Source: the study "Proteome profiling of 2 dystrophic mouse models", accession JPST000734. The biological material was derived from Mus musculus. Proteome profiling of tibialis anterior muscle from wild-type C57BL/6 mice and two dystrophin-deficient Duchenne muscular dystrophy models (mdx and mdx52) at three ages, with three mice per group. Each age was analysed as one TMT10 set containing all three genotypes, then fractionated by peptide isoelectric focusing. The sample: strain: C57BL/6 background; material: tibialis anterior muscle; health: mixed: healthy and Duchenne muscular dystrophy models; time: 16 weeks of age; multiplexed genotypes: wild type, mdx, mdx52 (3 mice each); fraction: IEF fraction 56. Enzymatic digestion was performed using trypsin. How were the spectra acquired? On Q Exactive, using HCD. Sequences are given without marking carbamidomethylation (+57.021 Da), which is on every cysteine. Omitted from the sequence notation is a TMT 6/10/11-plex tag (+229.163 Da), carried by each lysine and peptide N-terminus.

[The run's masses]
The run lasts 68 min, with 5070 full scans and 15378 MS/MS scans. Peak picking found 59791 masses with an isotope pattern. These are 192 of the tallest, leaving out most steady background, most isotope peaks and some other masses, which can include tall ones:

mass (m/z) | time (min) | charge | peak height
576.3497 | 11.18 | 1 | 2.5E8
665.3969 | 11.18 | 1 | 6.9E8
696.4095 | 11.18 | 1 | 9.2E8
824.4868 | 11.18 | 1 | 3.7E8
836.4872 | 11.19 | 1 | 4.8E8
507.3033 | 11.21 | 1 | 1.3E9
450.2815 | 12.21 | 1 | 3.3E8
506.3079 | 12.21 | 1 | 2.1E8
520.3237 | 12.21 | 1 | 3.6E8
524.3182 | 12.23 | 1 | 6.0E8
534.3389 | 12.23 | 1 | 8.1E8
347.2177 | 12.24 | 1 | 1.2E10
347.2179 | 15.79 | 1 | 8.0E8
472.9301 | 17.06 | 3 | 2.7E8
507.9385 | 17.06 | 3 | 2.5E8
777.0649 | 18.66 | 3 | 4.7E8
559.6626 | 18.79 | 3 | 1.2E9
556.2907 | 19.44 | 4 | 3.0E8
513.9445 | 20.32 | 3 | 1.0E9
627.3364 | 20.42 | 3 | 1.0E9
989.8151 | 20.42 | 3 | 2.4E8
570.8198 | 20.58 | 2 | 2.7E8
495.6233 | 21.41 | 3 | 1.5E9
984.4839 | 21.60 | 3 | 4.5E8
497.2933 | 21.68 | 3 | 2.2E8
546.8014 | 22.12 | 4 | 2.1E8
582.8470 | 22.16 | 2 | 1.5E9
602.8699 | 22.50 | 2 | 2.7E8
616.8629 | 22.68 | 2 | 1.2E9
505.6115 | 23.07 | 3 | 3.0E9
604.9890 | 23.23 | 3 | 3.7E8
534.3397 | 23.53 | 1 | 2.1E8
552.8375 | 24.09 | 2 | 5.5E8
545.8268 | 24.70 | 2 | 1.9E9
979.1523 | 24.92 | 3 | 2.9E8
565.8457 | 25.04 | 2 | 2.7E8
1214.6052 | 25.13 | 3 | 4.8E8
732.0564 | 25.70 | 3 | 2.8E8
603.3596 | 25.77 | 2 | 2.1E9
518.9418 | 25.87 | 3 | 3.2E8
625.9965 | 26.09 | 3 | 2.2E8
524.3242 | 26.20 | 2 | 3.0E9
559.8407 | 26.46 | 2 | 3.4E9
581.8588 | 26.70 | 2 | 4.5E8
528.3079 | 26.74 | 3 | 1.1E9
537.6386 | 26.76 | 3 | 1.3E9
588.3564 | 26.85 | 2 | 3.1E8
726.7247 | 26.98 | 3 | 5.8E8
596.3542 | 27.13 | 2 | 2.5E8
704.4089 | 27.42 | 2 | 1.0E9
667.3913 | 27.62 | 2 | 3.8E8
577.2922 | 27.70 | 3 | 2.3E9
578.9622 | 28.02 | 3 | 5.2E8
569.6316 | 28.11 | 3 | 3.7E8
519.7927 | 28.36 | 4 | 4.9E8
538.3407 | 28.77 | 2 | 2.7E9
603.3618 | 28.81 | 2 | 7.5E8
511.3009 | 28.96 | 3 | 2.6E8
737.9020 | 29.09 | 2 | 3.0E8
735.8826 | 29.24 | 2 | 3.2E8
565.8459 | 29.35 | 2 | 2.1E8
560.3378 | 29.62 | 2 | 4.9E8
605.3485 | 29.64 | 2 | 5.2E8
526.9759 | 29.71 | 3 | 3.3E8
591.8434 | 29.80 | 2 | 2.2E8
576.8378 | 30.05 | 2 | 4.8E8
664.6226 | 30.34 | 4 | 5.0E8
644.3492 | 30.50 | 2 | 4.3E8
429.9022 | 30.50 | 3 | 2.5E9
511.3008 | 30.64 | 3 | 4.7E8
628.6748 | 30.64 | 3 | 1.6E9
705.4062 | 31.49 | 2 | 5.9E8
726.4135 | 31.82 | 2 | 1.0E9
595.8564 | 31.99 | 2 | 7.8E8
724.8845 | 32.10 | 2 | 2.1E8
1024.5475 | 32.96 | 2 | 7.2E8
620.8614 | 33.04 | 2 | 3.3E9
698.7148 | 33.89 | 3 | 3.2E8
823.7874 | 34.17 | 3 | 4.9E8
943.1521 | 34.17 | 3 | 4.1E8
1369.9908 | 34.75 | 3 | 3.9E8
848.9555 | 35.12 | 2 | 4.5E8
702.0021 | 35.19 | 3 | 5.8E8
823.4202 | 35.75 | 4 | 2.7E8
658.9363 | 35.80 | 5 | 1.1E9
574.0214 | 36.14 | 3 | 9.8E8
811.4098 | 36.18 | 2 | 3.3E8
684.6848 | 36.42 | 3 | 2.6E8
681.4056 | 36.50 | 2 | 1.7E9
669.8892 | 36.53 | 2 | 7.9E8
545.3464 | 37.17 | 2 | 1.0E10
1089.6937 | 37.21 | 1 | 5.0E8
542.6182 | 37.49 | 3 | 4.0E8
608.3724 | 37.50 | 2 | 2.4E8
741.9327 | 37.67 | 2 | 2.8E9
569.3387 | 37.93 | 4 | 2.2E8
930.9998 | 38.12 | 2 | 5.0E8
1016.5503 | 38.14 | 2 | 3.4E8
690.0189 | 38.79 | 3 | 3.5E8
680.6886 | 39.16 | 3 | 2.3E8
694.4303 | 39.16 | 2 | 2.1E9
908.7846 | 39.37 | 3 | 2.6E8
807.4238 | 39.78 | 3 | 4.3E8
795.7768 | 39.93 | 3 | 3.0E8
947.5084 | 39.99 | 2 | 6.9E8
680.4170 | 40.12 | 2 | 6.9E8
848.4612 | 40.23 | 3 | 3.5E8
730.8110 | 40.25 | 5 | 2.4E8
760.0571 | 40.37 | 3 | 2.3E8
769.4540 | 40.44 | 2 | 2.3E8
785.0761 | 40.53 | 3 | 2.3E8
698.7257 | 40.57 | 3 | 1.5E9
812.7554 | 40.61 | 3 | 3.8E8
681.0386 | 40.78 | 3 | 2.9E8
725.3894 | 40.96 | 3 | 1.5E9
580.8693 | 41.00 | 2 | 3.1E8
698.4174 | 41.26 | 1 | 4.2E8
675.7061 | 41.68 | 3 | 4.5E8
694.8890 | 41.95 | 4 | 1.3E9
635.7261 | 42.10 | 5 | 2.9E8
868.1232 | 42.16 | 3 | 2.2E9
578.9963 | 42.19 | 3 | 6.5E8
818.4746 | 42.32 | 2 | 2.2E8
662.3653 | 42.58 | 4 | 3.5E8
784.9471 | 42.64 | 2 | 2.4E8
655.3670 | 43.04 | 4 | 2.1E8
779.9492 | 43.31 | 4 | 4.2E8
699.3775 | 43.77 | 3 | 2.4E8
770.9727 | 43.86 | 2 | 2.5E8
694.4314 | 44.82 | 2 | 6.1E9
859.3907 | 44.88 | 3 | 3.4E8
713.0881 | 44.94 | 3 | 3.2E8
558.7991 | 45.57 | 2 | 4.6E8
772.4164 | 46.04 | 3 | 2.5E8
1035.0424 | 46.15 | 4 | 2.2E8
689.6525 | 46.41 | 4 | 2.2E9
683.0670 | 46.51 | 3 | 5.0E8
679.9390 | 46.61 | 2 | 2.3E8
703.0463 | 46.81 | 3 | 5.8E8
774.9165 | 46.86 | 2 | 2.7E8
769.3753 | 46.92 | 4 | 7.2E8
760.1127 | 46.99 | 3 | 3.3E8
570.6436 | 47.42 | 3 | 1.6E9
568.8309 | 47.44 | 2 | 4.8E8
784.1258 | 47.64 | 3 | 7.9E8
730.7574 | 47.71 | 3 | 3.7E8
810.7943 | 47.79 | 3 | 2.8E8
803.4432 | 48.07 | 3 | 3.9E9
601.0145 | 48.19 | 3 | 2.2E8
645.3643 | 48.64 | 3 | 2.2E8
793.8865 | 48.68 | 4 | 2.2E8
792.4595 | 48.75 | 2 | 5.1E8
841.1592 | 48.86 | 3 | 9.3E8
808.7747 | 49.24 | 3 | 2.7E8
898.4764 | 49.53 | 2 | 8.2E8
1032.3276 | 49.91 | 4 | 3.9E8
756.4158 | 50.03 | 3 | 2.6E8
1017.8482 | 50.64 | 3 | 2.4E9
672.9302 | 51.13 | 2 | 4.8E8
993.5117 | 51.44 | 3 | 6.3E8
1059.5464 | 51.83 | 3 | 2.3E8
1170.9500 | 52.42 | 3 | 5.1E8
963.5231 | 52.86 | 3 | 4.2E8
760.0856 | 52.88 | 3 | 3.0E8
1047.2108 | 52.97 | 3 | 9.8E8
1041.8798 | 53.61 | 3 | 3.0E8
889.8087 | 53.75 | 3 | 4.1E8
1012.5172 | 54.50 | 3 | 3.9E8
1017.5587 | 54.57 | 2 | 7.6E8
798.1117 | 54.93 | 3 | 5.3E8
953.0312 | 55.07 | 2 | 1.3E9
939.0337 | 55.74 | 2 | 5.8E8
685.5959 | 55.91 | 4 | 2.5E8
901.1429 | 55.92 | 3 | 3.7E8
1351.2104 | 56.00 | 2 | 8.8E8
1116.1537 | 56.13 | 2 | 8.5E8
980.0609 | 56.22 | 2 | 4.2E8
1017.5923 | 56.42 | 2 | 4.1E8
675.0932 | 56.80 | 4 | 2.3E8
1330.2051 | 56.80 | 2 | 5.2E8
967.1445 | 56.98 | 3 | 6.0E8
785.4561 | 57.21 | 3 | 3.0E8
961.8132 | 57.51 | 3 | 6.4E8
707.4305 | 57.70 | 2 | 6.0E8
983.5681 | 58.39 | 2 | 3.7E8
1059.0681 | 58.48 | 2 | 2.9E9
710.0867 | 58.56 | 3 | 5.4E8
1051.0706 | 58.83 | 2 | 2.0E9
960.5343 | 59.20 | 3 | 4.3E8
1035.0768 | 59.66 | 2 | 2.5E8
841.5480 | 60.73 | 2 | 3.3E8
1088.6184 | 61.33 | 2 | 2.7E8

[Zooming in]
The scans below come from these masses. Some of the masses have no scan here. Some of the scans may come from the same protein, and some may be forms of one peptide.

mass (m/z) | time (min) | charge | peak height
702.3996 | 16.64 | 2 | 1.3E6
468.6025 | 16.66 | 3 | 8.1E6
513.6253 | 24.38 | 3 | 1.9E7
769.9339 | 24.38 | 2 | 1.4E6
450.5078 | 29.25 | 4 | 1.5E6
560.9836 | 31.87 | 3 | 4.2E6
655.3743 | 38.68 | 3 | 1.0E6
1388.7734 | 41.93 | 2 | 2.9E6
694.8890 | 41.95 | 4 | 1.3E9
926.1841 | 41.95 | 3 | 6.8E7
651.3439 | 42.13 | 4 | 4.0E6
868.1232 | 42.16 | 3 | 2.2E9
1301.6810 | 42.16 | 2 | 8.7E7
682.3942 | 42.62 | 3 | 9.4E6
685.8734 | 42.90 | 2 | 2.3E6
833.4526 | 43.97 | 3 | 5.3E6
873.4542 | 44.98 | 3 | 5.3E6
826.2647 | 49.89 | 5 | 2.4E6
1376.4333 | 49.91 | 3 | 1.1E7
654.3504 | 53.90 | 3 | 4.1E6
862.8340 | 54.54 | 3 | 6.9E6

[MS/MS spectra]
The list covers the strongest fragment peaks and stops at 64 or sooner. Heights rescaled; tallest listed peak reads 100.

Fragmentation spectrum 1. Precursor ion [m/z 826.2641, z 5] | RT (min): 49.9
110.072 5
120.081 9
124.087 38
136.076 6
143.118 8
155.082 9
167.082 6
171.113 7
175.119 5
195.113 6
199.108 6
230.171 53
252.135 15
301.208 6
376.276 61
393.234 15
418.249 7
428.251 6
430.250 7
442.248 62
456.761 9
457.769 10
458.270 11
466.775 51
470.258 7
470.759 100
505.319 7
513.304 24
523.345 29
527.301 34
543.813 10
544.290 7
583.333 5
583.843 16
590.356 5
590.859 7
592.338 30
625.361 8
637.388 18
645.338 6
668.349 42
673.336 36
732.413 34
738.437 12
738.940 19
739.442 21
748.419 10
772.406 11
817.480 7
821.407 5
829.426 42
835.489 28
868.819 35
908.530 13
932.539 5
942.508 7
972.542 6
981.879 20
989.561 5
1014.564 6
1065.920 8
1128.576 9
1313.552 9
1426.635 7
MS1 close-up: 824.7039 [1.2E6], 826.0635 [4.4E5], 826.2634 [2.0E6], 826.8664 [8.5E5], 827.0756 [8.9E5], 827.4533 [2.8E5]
Best candidate: AENEVGIGEPSLPSRPVVAKDPIEPPGPPTNFK via the M+1 peak (confidence 99%)
Protein: Titin (Ttn, A2ASS6)
Fragment matches:
120.08: Imm-F
143.12: internal GI-CO
155.08: internal PG
171.11: internal GI
195.11: internal PP
199.11: internal PT
230.17: cleaved tag
252.14: internal PPG
301.21: b1
376.28: y1
418.25: y5^2+
430.25: b2
457.77: y6-H2O^2+
458.27: y6-H2O^2+ isotope
466.78: y6^2+
523.35: y2
543.81: y8^2+
544.29: b3
583.33: y9-H2O^2+
592.34: y9^2+
637.39: y3
645.34: a4
673.34: b4
738.44: y4
739.44: y4 isotope
772.41: b5
817.48: y5-H2O
829.43: b6
835.49: y5
868.82: b21^3+
932.54: y6
942.51: b7
972.54: y7-NH3
981.88: b24^3+
989.56: y7
1128.58: b9

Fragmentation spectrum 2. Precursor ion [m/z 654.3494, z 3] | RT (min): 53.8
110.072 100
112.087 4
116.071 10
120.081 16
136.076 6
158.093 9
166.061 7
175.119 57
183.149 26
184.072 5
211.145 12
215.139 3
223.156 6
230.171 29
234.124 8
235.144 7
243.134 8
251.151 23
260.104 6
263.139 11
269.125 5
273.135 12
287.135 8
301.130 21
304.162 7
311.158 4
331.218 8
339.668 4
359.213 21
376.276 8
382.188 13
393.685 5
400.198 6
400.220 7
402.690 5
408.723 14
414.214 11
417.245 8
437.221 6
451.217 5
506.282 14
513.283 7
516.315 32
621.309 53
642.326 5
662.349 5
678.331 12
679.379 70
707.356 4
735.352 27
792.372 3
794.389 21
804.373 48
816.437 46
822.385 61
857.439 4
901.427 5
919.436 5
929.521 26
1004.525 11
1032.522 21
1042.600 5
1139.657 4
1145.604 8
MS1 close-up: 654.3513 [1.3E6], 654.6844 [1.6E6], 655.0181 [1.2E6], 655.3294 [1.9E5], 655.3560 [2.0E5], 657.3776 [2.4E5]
Best candidate: EFDGGSPILHYVLER (confidence 99%)
Protein: Titin (Ttn, A2ASS6)
Fragment matches:
110.07: Imm-H
112.09: Imm-R-NH3
120.08: Imm-F
136.08: Imm-Y
158.09: y1-NH3
175.12: y1
183.15: internal PI-CO
211.15: internal PI
215.14: internal LE-CO
223.16: internal LH-CO
230.17: cleaved tag
235.14: internal YV-CO
243.13: internal LE
251.15: internal LH
263.14: internal YV
273.14: internal HY-CO
287.14: y2-NH3
301.13: internal HY
304.16: y2
331.22: a1
359.21: b1
400.20: internal HYV
400.22: y3-NH3
408.72: y6^2+
414.21: internal LHY
417.25: y3
506.28: b2
513.28: internal LHYV
516.32: y4
621.31: b3
662.35: y5-NH3
678.33: b4
679.38: y5
707.36: a5
735.35: b5
794.39: a6
804.37: b6-H2O
816.44: y6
822.39: b6
901.43: b7-H2O
919.44: b7
929.52: y7
1004.53: a8
1032.52: b8
1042.60: y8
1139.66: y9
1145.60: b9

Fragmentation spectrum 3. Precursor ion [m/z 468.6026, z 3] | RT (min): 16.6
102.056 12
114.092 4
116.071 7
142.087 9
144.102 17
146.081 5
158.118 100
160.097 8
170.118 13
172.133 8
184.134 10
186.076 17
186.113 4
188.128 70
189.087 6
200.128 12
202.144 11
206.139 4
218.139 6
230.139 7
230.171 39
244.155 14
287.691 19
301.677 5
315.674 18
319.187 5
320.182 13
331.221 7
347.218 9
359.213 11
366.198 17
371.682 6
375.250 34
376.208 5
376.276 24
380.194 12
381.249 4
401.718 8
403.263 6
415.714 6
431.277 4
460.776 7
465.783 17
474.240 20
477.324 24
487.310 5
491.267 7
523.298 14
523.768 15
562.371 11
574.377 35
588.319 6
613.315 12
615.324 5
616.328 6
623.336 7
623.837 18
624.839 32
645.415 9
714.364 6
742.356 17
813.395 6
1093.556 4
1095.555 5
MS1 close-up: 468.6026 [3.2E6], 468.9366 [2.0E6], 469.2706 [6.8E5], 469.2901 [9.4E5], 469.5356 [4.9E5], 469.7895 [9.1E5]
Best candidate: EDREAPTK (confidence 99%)
Protein: Titin (Ttn, A2ASS6)
Fragment matches:
102.06: Imm-E
230.17: cleaved tag
287.69: y3^2+
315.67: b3^2+
331.22: a1
359.21: b1
371.68: b4-NH3^2+
376.28: y1
380.19: b4^2+
415.71: b5^2+
465.78: y6^2+
474.24: b2
477.32: y2
523.30: y7^2+
574.38: y3
613.32: b3-NH3
645.42: y4
742.36: b4-NH3
813.40: b5-NH3

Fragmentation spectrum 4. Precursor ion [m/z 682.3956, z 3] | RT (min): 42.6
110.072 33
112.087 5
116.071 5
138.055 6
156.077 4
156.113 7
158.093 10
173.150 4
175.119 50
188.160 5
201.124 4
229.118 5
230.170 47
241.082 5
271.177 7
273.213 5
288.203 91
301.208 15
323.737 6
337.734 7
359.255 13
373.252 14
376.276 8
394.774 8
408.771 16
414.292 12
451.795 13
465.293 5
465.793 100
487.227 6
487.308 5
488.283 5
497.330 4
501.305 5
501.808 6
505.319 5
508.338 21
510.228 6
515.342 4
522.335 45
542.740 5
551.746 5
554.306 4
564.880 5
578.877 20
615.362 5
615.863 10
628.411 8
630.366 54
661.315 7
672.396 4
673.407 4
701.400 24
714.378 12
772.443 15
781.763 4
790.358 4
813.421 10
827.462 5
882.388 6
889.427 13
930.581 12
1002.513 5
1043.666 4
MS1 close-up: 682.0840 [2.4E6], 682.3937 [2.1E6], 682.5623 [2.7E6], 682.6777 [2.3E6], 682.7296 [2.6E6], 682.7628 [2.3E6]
Best candidate: KSAANLIVEEEDLR (confidence 99%)
Protein: Titin (Ttn, A2ASS6)
Fragment matches:
112.09: Imm-R-NH3
158.09: y1-NH3
175.12: y1
201.12: internal VE-CO
229.12: internal VE
230.17: cleaved tag
271.18: y2-NH3
288.20: y2
337.73: b2^2+
373.25: b3^2+
408.77: b4^2+
465.79: b5^2+
522.34: b6^2+
578.88: b7^2+
628.41: b8^2+
661.32: y5
790.36: y6
889.43: y7
930.58: b5
1002.51: y8
1043.67: b6

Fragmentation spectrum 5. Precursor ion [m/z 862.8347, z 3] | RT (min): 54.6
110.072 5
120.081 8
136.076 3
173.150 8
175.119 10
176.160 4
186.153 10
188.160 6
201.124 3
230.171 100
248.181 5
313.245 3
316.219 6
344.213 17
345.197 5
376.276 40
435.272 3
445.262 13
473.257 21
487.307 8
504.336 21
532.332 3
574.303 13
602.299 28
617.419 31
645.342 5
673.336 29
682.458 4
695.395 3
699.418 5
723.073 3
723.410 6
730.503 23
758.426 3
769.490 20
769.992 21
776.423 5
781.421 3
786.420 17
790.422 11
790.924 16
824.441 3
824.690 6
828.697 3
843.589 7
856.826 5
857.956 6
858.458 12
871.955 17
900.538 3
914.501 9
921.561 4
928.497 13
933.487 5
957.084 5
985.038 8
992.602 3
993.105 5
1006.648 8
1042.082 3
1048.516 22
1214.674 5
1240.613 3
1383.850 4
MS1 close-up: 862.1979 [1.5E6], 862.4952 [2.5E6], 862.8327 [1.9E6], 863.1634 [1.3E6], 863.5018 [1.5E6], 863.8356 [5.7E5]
Best candidate: NEEAIFDSSKYIILQK via the M+1 peak (confidence 99%)
Protein: Titin (Ttn, A2ASS6)
Fragment matches:
120.08: Imm-F
136.08: Imm-Y
230.17: cleaved tag
316.22: a1
344.21: b1
376.28: y1
445.26: a2
473.26: b2
487.31: y2-NH3
504.34: y2
532.33: internal SSK
574.30: a3
602.30: b3
617.42: y3
645.34: a4
673.34: b4
682.46: y7^2+
695.40: internal SSKY
730.50: y4
758.43: a5
769.49: y9^2+
769.99: y9^2+ isotope
781.42: b10-H2O^2+
786.42: b5
790.42: b10^2+
790.92: b10^2+ isotope
843.59: y5
856.83: parent-NH3^3+
871.96: b11^2+
900.54: y11^2+
928.50: b12^2+
933.49: b6
957.08: y12^2+
985.04: b13^2+
992.60: y13^2+
993.11: y13^2+ isotope
1006.65: y6
1048.52: b7

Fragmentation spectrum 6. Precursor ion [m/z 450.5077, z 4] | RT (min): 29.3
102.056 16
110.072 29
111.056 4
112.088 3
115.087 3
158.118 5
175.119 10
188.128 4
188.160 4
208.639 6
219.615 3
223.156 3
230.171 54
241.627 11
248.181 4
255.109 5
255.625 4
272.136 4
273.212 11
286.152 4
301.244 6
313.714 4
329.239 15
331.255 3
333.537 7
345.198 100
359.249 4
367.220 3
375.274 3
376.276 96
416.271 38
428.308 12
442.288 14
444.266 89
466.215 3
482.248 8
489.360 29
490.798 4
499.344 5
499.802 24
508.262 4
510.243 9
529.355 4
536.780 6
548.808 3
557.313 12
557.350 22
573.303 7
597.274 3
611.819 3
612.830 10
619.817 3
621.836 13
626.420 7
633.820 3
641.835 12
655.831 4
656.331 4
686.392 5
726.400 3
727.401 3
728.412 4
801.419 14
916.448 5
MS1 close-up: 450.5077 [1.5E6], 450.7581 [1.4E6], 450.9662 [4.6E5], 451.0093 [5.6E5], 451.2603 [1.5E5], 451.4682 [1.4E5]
Best candidate: DVLEDDRTHIK (confidence 99%)
Protein: Titin (Ttn, A2ASS6)
Fragment matches:
102.06: Imm-E
110.07: Imm-H
112.09: Imm-R-NH3
230.17: cleaved tag
272.14: internal DR
313.71: y3^2+
333.54: y6^3+
345.20: b1
359.25: y1-NH3
376.28: y1
416.27: a2
442.29: y5^2+
444.27: b2
489.36: y2
490.80: y6-H2O^2+
499.80: y6^2+
510.24: internal DRTH
529.36: a3
536.78: b7^2+
548.81: y7-NH3^2+
557.31: y7^2+
557.35: b3
612.83: y8-H2O^2+
621.84: y8^2+
626.42: y3
655.83: b9^2+
656.33: b9^2+ isotope
686.39: b4
801.42: b5
916.45: b6

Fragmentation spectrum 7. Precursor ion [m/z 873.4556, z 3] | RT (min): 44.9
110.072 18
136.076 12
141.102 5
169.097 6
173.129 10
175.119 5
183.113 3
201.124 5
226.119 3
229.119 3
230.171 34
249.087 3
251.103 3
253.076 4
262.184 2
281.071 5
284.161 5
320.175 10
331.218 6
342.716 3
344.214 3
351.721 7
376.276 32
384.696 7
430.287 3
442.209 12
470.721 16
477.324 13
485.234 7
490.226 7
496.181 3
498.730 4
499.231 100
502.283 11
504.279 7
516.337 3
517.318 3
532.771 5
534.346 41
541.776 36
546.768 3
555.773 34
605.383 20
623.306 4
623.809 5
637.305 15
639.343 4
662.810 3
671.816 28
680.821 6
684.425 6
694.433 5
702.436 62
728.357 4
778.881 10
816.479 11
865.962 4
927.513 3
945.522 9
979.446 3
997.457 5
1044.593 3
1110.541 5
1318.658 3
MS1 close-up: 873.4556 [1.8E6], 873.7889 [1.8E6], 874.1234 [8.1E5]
Best candidate: NAAH(+15.99)EDGGIYSLTVENPAGTK (confidence 25%)
Protein: Titin (Ttn, A2ASS6), if the peptide is right
Fragment matches:
110.07: Imm-H
136.08: Imm-Y
141.10: internal PA-CO
169.10: internal PA
173.13: internal SL-CO
183.11: internal SL-H2O
201.12: internal SL
226.12: internal PAG
229.12: internal VE
230.17: cleaved tag
251.10: internal YS
320.18: b4^2+
342.72: y5-H2O^2+
344.21: b1
351.72: y5^2+
376.28: y1
384.70: b5^2+
442.21: b6^2+
470.72: b7^2+
477.32: y2
490.23: b8-H2O^2+
499.23: b8^2+
516.34: y3-H2O
517.32: y3-NH3
534.35: y3
546.77: b9-H2O^2+
555.77: b9^2+
605.38: y4
637.31: b10^2+
639.34: b4
671.82: b11-H2O^2+
680.82: b11^2+
684.43: y5-H2O
702.44: y5
728.36: b12-H2O^2+
778.88: b13-H2O^2+
816.48: y6
927.51: y7-H2O
945.52: y7
979.45: b8-H2O
997.46: b8
1044.59: y8
1110.54: b9

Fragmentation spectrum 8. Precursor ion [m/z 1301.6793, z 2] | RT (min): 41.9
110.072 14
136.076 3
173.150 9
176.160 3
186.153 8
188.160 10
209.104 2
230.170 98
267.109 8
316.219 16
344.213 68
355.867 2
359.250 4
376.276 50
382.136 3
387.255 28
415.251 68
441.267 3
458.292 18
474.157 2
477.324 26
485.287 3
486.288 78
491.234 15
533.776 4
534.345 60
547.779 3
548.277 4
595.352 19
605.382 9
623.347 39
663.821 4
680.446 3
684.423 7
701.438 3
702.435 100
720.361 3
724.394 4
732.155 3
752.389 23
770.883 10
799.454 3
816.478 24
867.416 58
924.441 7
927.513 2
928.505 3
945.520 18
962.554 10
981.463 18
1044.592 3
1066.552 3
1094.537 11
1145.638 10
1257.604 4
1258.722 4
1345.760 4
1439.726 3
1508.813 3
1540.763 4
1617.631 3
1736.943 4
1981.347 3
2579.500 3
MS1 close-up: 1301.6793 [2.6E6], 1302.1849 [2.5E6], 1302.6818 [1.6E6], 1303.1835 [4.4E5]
Best candidate: NAAHEDGGIYSLTVENPAGTK (confidence 99%)
Protein: Titin (Ttn, A2ASS6)
Fragment matches:
110.07: Imm-H
136.08: Imm-Y
209.10: internal AH
230.17: cleaved tag
267.11: internal HE
316.22: a1
344.21: b1
359.25: y1-NH3
376.28: y1
382.14: internal HED
387.26: a2
415.25: b2
458.29: a3
477.32: y2
486.29: b3
534.35: y3
595.35: a4
605.38: y4
623.35: b4
663.82: b11-H2O^2+
684.42: y5-H2O
702.44: y5
720.36: b12-H2O^2+
724.39: a5
752.39: b5
770.88: b13-H2O^2+
799.45: y6-NH3
816.48: y6
867.42: b6
924.44: b7
927.51: y7-H2O
945.52: y7
981.46: b8
1044.59: y8
1066.55: a9
1094.54: b9
1145.64: y9
1257.60: b10
1258.72: y10
1345.76: y11
1508.81: y12
1540.76: b13-H2O

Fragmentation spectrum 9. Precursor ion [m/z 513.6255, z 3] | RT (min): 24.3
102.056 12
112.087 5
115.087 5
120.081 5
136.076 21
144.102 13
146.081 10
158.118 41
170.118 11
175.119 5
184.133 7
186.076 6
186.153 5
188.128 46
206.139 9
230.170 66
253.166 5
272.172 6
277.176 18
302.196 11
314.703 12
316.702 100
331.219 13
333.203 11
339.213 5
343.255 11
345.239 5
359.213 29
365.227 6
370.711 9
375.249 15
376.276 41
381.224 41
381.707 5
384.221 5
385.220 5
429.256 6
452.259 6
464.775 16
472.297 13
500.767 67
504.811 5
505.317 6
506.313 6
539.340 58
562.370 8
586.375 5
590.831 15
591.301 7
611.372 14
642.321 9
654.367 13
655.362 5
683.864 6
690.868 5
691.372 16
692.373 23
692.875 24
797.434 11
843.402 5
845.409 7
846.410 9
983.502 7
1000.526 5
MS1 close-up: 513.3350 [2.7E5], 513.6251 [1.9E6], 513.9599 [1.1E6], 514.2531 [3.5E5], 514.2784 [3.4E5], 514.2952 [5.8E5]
Best candidate: EIREGADYK (confidence 99%)
Protein: Titin (Ttn, A2ASS6)
Fragment matches:
102.06: Imm-E
112.09: Imm-R-NH3
136.08: Imm-Y
230.17: cleaved tag
314.70: b3^2+
331.22: a1
359.21: b1
370.71: b4-NH3^2+
376.28: y1
472.30: b2
500.77: b7^2+
539.34: y2
590.83: y8^2+
611.37: b3-NH3
654.37: y3
797.43: b5-NH3
983.50: b7-NH3
1000.53: b7

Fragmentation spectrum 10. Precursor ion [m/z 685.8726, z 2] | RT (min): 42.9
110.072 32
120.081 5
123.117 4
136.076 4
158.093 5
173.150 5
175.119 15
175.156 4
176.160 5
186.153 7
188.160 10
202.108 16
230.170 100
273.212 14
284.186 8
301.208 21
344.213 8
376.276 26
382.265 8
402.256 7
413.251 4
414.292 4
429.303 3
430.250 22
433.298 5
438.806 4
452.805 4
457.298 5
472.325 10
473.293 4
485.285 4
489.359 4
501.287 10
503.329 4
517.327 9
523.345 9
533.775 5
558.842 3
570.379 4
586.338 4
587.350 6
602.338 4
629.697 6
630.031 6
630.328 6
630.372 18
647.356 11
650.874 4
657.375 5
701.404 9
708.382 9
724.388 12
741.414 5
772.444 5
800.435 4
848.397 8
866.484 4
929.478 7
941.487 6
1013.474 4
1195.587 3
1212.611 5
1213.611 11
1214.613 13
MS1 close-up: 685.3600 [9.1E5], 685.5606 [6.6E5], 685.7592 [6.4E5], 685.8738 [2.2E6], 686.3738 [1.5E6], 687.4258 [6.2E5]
Best candidate: AEAEW(+31.99)FK (confidence 90%)
Protein: Titin (Ttn, A2ASS6)
Fragment matches:
120.08: Imm-F
230.17: cleaved tag
273.21: a1
301.21: b1
376.28: y1
402.26: a2
430.25: b2
473.29: a3
501.29: b3
523.35: y2
602.34: a4
630.33: b4
724.39: y3-NH3
741.41: y3
848.40: b5
941.49: y5

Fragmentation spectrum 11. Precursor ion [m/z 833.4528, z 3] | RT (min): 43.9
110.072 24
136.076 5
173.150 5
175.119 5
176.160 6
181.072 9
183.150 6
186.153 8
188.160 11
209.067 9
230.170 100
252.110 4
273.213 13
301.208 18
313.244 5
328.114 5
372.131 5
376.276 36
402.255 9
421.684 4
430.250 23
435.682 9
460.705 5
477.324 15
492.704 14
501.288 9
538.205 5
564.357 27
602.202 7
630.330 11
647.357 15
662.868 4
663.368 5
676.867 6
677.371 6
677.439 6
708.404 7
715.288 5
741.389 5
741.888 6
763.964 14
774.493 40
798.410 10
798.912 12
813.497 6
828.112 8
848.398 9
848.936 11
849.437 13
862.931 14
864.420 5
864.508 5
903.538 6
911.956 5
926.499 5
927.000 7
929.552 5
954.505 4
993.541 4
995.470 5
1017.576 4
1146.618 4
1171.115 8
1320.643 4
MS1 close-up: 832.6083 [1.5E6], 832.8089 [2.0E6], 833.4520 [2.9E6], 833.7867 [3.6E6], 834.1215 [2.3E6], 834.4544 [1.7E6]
Compared with scan 10, the neutral mass is about 1127.61 Da heavier. Shared peaks include that scan's b1, b2, b3, b4, b5 and y1.
Best candidate: AEAEW(+31.99)FKENEPLSTK (confidence 90%)
Protein: Titin (Ttn, A2ASS6)
Fragment matches:
230.17: cleaved tag
273.21: a1
301.21: b1
376.28: y1
402.26: a2
430.25: b2
477.32: y2
501.29: b3
564.36: y3
630.33: b4
676.87: b7^2+
677.37: b7^2+ isotope
677.44: y4
741.39: b8^2+
741.89: b8^2+ isotope
774.49: y5
798.41: b9^2+
798.91: b9^2+ isotope
848.40: b5
862.93: b10^2+
903.54: y6
926.50: y11-NH3^2+
927.00: y11-NH3^2+ isotope
995.47: b6
1017.58: y7
1146.62: y8

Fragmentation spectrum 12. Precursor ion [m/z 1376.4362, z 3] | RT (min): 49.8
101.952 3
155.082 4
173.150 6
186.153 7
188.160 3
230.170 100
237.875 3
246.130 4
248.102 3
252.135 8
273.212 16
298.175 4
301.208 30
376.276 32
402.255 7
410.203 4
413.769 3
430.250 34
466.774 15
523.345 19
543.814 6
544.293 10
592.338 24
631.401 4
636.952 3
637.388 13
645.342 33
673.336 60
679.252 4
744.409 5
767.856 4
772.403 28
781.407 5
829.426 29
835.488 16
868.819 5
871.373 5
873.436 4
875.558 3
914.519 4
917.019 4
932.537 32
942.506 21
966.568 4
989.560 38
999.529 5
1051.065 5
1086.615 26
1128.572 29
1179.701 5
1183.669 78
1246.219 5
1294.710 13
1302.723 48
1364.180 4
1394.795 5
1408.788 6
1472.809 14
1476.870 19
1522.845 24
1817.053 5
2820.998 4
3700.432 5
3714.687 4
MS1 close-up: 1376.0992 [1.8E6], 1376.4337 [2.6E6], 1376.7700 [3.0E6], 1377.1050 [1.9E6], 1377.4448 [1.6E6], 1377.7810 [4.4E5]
Best candidate: AENEVGIGEPSLPSRPVVAKDPIEPPGPPTNFK via the M+1 peak (confidence 98%)
Protein: Titin (Ttn, A2ASS6)
Fragment matches:
155.08: internal PG
230.17: cleaved tag
252.14: internal PPG
273.21: a1
298.18: internal PSL
301.21: b1
376.28: y1
402.26: a2
410.20: internal PPTN
430.25: b2
466.77: y6^2+
523.35: y2
543.81: y8^2+
544.29: b3
592.34: y9^2+
637.39: y3
645.34: a4
673.34: b4
744.41: a5
772.40: b5
829.43: b6
835.49: y5
914.52: a7
932.54: y6
942.51: b7
989.56: y7
999.53: b8
1086.62: y8
1128.57: b9
1183.67: y9
1294.71: y10-H2O
1302.72: b21^2+
1522.85: y12

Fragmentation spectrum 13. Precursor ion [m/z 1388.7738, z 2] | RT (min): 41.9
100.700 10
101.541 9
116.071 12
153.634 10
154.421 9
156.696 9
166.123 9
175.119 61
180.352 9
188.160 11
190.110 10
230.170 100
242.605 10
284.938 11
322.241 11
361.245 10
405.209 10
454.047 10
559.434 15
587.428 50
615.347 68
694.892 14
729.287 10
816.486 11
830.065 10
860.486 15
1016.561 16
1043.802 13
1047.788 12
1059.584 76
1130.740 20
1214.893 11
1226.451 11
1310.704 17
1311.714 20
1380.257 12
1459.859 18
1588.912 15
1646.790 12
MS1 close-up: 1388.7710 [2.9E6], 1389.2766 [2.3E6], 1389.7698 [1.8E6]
Best candidate: KKGEAEEEEPFSLPLTER (confidence 90%)
Protein: Titin (Ttn, A2ASS6)
Fragment matches:
175.12: y1
230.17: cleaved tag
405.21: y3
559.43: a1
587.43: b1
615.35: y5
1059.58: y9
1130.74: b4
1380.26: parent-NH3^2+
1459.86: b7
1588.91: b8
1646.79: y14

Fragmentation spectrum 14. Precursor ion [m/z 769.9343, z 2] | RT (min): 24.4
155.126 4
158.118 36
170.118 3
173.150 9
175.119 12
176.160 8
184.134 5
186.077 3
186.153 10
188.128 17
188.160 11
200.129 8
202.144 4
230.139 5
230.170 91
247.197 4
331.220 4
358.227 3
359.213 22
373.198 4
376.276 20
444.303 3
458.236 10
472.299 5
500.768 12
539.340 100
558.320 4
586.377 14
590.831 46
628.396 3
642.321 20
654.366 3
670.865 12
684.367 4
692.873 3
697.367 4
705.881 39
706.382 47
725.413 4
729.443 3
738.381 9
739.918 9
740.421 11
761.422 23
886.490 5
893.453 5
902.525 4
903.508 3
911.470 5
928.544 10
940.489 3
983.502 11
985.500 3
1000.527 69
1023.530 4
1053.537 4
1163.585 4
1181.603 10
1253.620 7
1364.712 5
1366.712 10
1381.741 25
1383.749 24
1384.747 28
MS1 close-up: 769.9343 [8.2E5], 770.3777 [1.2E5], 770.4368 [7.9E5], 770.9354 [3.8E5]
The same neutral mass as scan 9, in a different charge state and at about the same time. Recurring here: that scan's b1, b2, b7, b7^2+, y1, y2, y3 and y8^2+.
Best candidate: EIREGADYK (confidence 99%)
Protein: Titin (Ttn, A2ASS6)
Fragment matches:
230.17: cleaved tag
331.22: a1
359.21: b1
376.28: y1
444.30: a2
472.30: b2
500.77: b7^2+
539.34: y2
590.83: y8^2+
628.40: b3
654.37: y3
740.42: b4-NH3
761.42: parent-NH3^2+
893.45: y6-H2O
911.47: y6
983.50: b7-NH3
1000.53: b7
1163.59: b8

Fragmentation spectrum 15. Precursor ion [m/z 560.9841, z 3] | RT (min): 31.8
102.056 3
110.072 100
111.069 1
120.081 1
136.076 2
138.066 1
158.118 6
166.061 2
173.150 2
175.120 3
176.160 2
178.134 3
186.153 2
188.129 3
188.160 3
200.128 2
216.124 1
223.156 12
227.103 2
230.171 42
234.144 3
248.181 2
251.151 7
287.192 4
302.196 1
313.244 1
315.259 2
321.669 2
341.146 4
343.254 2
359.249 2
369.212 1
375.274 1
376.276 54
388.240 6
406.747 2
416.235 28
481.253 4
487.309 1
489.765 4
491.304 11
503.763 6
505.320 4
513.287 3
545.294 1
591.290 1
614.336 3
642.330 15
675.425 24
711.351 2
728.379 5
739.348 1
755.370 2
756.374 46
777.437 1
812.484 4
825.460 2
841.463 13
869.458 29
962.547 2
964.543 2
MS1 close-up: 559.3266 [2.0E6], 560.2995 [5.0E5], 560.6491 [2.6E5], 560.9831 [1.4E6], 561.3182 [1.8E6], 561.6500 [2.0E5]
Best candidate: GEPENLHIADK (confidence 99%)
Protein: Titin (Ttn, A2ASS6)
Fragment matches:
102.06: Imm-E
110.07: Imm-H
223.16: internal LH-CO
227.10: internal EP
230.17: cleaved tag
251.15: internal LH
287.19: b1
341.15: internal PEN
359.25: y1-NH3
376.28: y1
388.24: a2
406.75: y5^2+
416.24: b2
491.30: y2
503.76: b7^2+
513.29: b3
591.29: internal PENLH
614.34: a4
642.33: b4
675.43: y4
728.38: a5
739.35: b5-NH3
756.37: b5
812.48: y5
841.46: a6
869.46: b6

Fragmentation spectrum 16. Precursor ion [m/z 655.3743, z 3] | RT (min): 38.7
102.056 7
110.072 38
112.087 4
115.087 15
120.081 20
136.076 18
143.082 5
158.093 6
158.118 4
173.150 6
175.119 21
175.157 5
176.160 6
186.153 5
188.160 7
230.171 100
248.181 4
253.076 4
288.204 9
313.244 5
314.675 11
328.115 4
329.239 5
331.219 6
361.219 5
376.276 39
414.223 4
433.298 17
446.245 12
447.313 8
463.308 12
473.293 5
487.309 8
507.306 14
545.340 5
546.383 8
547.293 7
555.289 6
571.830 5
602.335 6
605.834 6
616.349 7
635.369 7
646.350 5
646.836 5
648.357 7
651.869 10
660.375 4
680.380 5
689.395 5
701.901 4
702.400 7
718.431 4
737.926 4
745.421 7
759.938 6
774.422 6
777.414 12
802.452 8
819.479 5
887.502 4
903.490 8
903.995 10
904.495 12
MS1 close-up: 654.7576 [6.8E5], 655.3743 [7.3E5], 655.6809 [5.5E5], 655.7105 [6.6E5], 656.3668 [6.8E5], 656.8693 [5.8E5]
Best candidate: TDTLNITKEEVSR (confidence 90%)
Protein: Titin (Ttn, A2ASS6)
Fragment matches:
102.06: Imm-E
112.09: Imm-R-NH3
158.09: y1-NH3
175.12: y1
230.17: cleaved tag
331.22: b1
361.22: y3
446.25: b2
547.29: b3
660.38: b4
737.93: b9^2+
759.94: y11^2+
774.42: b5
802.45: b10^2+
887.50: b6

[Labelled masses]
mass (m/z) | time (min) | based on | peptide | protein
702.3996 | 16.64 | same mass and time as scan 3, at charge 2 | EDREAPTK | Ttn
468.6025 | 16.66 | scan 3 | EDREAPTK | Ttn
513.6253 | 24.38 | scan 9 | EIREGADYK | Ttn
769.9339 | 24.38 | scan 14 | EIREGADYK | Ttn
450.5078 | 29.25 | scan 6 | DVLEDDRTHIK | Ttn
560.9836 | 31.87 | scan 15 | GEPENLHIADK | Ttn
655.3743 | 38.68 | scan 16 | TDTLNITKEEVSR | Ttn
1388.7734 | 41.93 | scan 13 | KKGEAEEEEPFSLPLTER | Ttn
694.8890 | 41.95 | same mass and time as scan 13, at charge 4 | KKGEAEEEEPFSLPLTER | Ttn
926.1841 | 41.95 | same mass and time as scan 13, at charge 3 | KKGEAEEEEPFSLPLTER | Ttn
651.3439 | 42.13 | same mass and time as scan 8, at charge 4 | NAAHEDGGIYSLTVENPAGTK | Ttn
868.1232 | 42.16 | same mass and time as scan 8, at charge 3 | NAAHEDGGIYSLTVENPAGTK | Ttn
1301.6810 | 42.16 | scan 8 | NAAHEDGGIYSLTVENPAGTK | Ttn
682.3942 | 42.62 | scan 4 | KSAANLIVEEEDLR | Ttn
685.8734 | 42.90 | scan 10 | AEAEW(+31.99)FK | Ttn
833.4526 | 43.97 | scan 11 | AEAEW(+31.99)FKENEPLSTK | Ttn
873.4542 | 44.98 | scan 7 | NAAH(+15.99)EDGGIYSLTVENPAGTK (only a guess) | Ttn, if the peptide is right
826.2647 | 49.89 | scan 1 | AENEVGIGEPSLPSRPVVAKDPIEPPGPPTNFK via the M+1 peak | Ttn
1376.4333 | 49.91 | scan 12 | AENEVGIGEPSLPSRPVVAKDPIEPPGPPTNFK via the M+1 peak | Ttn
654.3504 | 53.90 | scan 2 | EFDGGSPILHYVLER | Ttn
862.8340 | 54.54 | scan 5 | NEEAIFDSSKYIILQK via the M+1 peak | Ttn

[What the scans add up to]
- Scans 1, 2, 3, 4, 5, 6, 8, 9, 10, 11, 12, 13, 14, 15 and 16: 13 peptides of Titin (Ttn, A2ASS6). These scans cover residues 14464-14479, 14511-14524, 14818-14832, 16293-16307, 16525-16542, 16854-16862, 17232-17244, 18647-18657, 19044-19051, 19067-19087, 19891-19901 and 20261-20293 of its 35213 residues. Scan 7 may belong here too.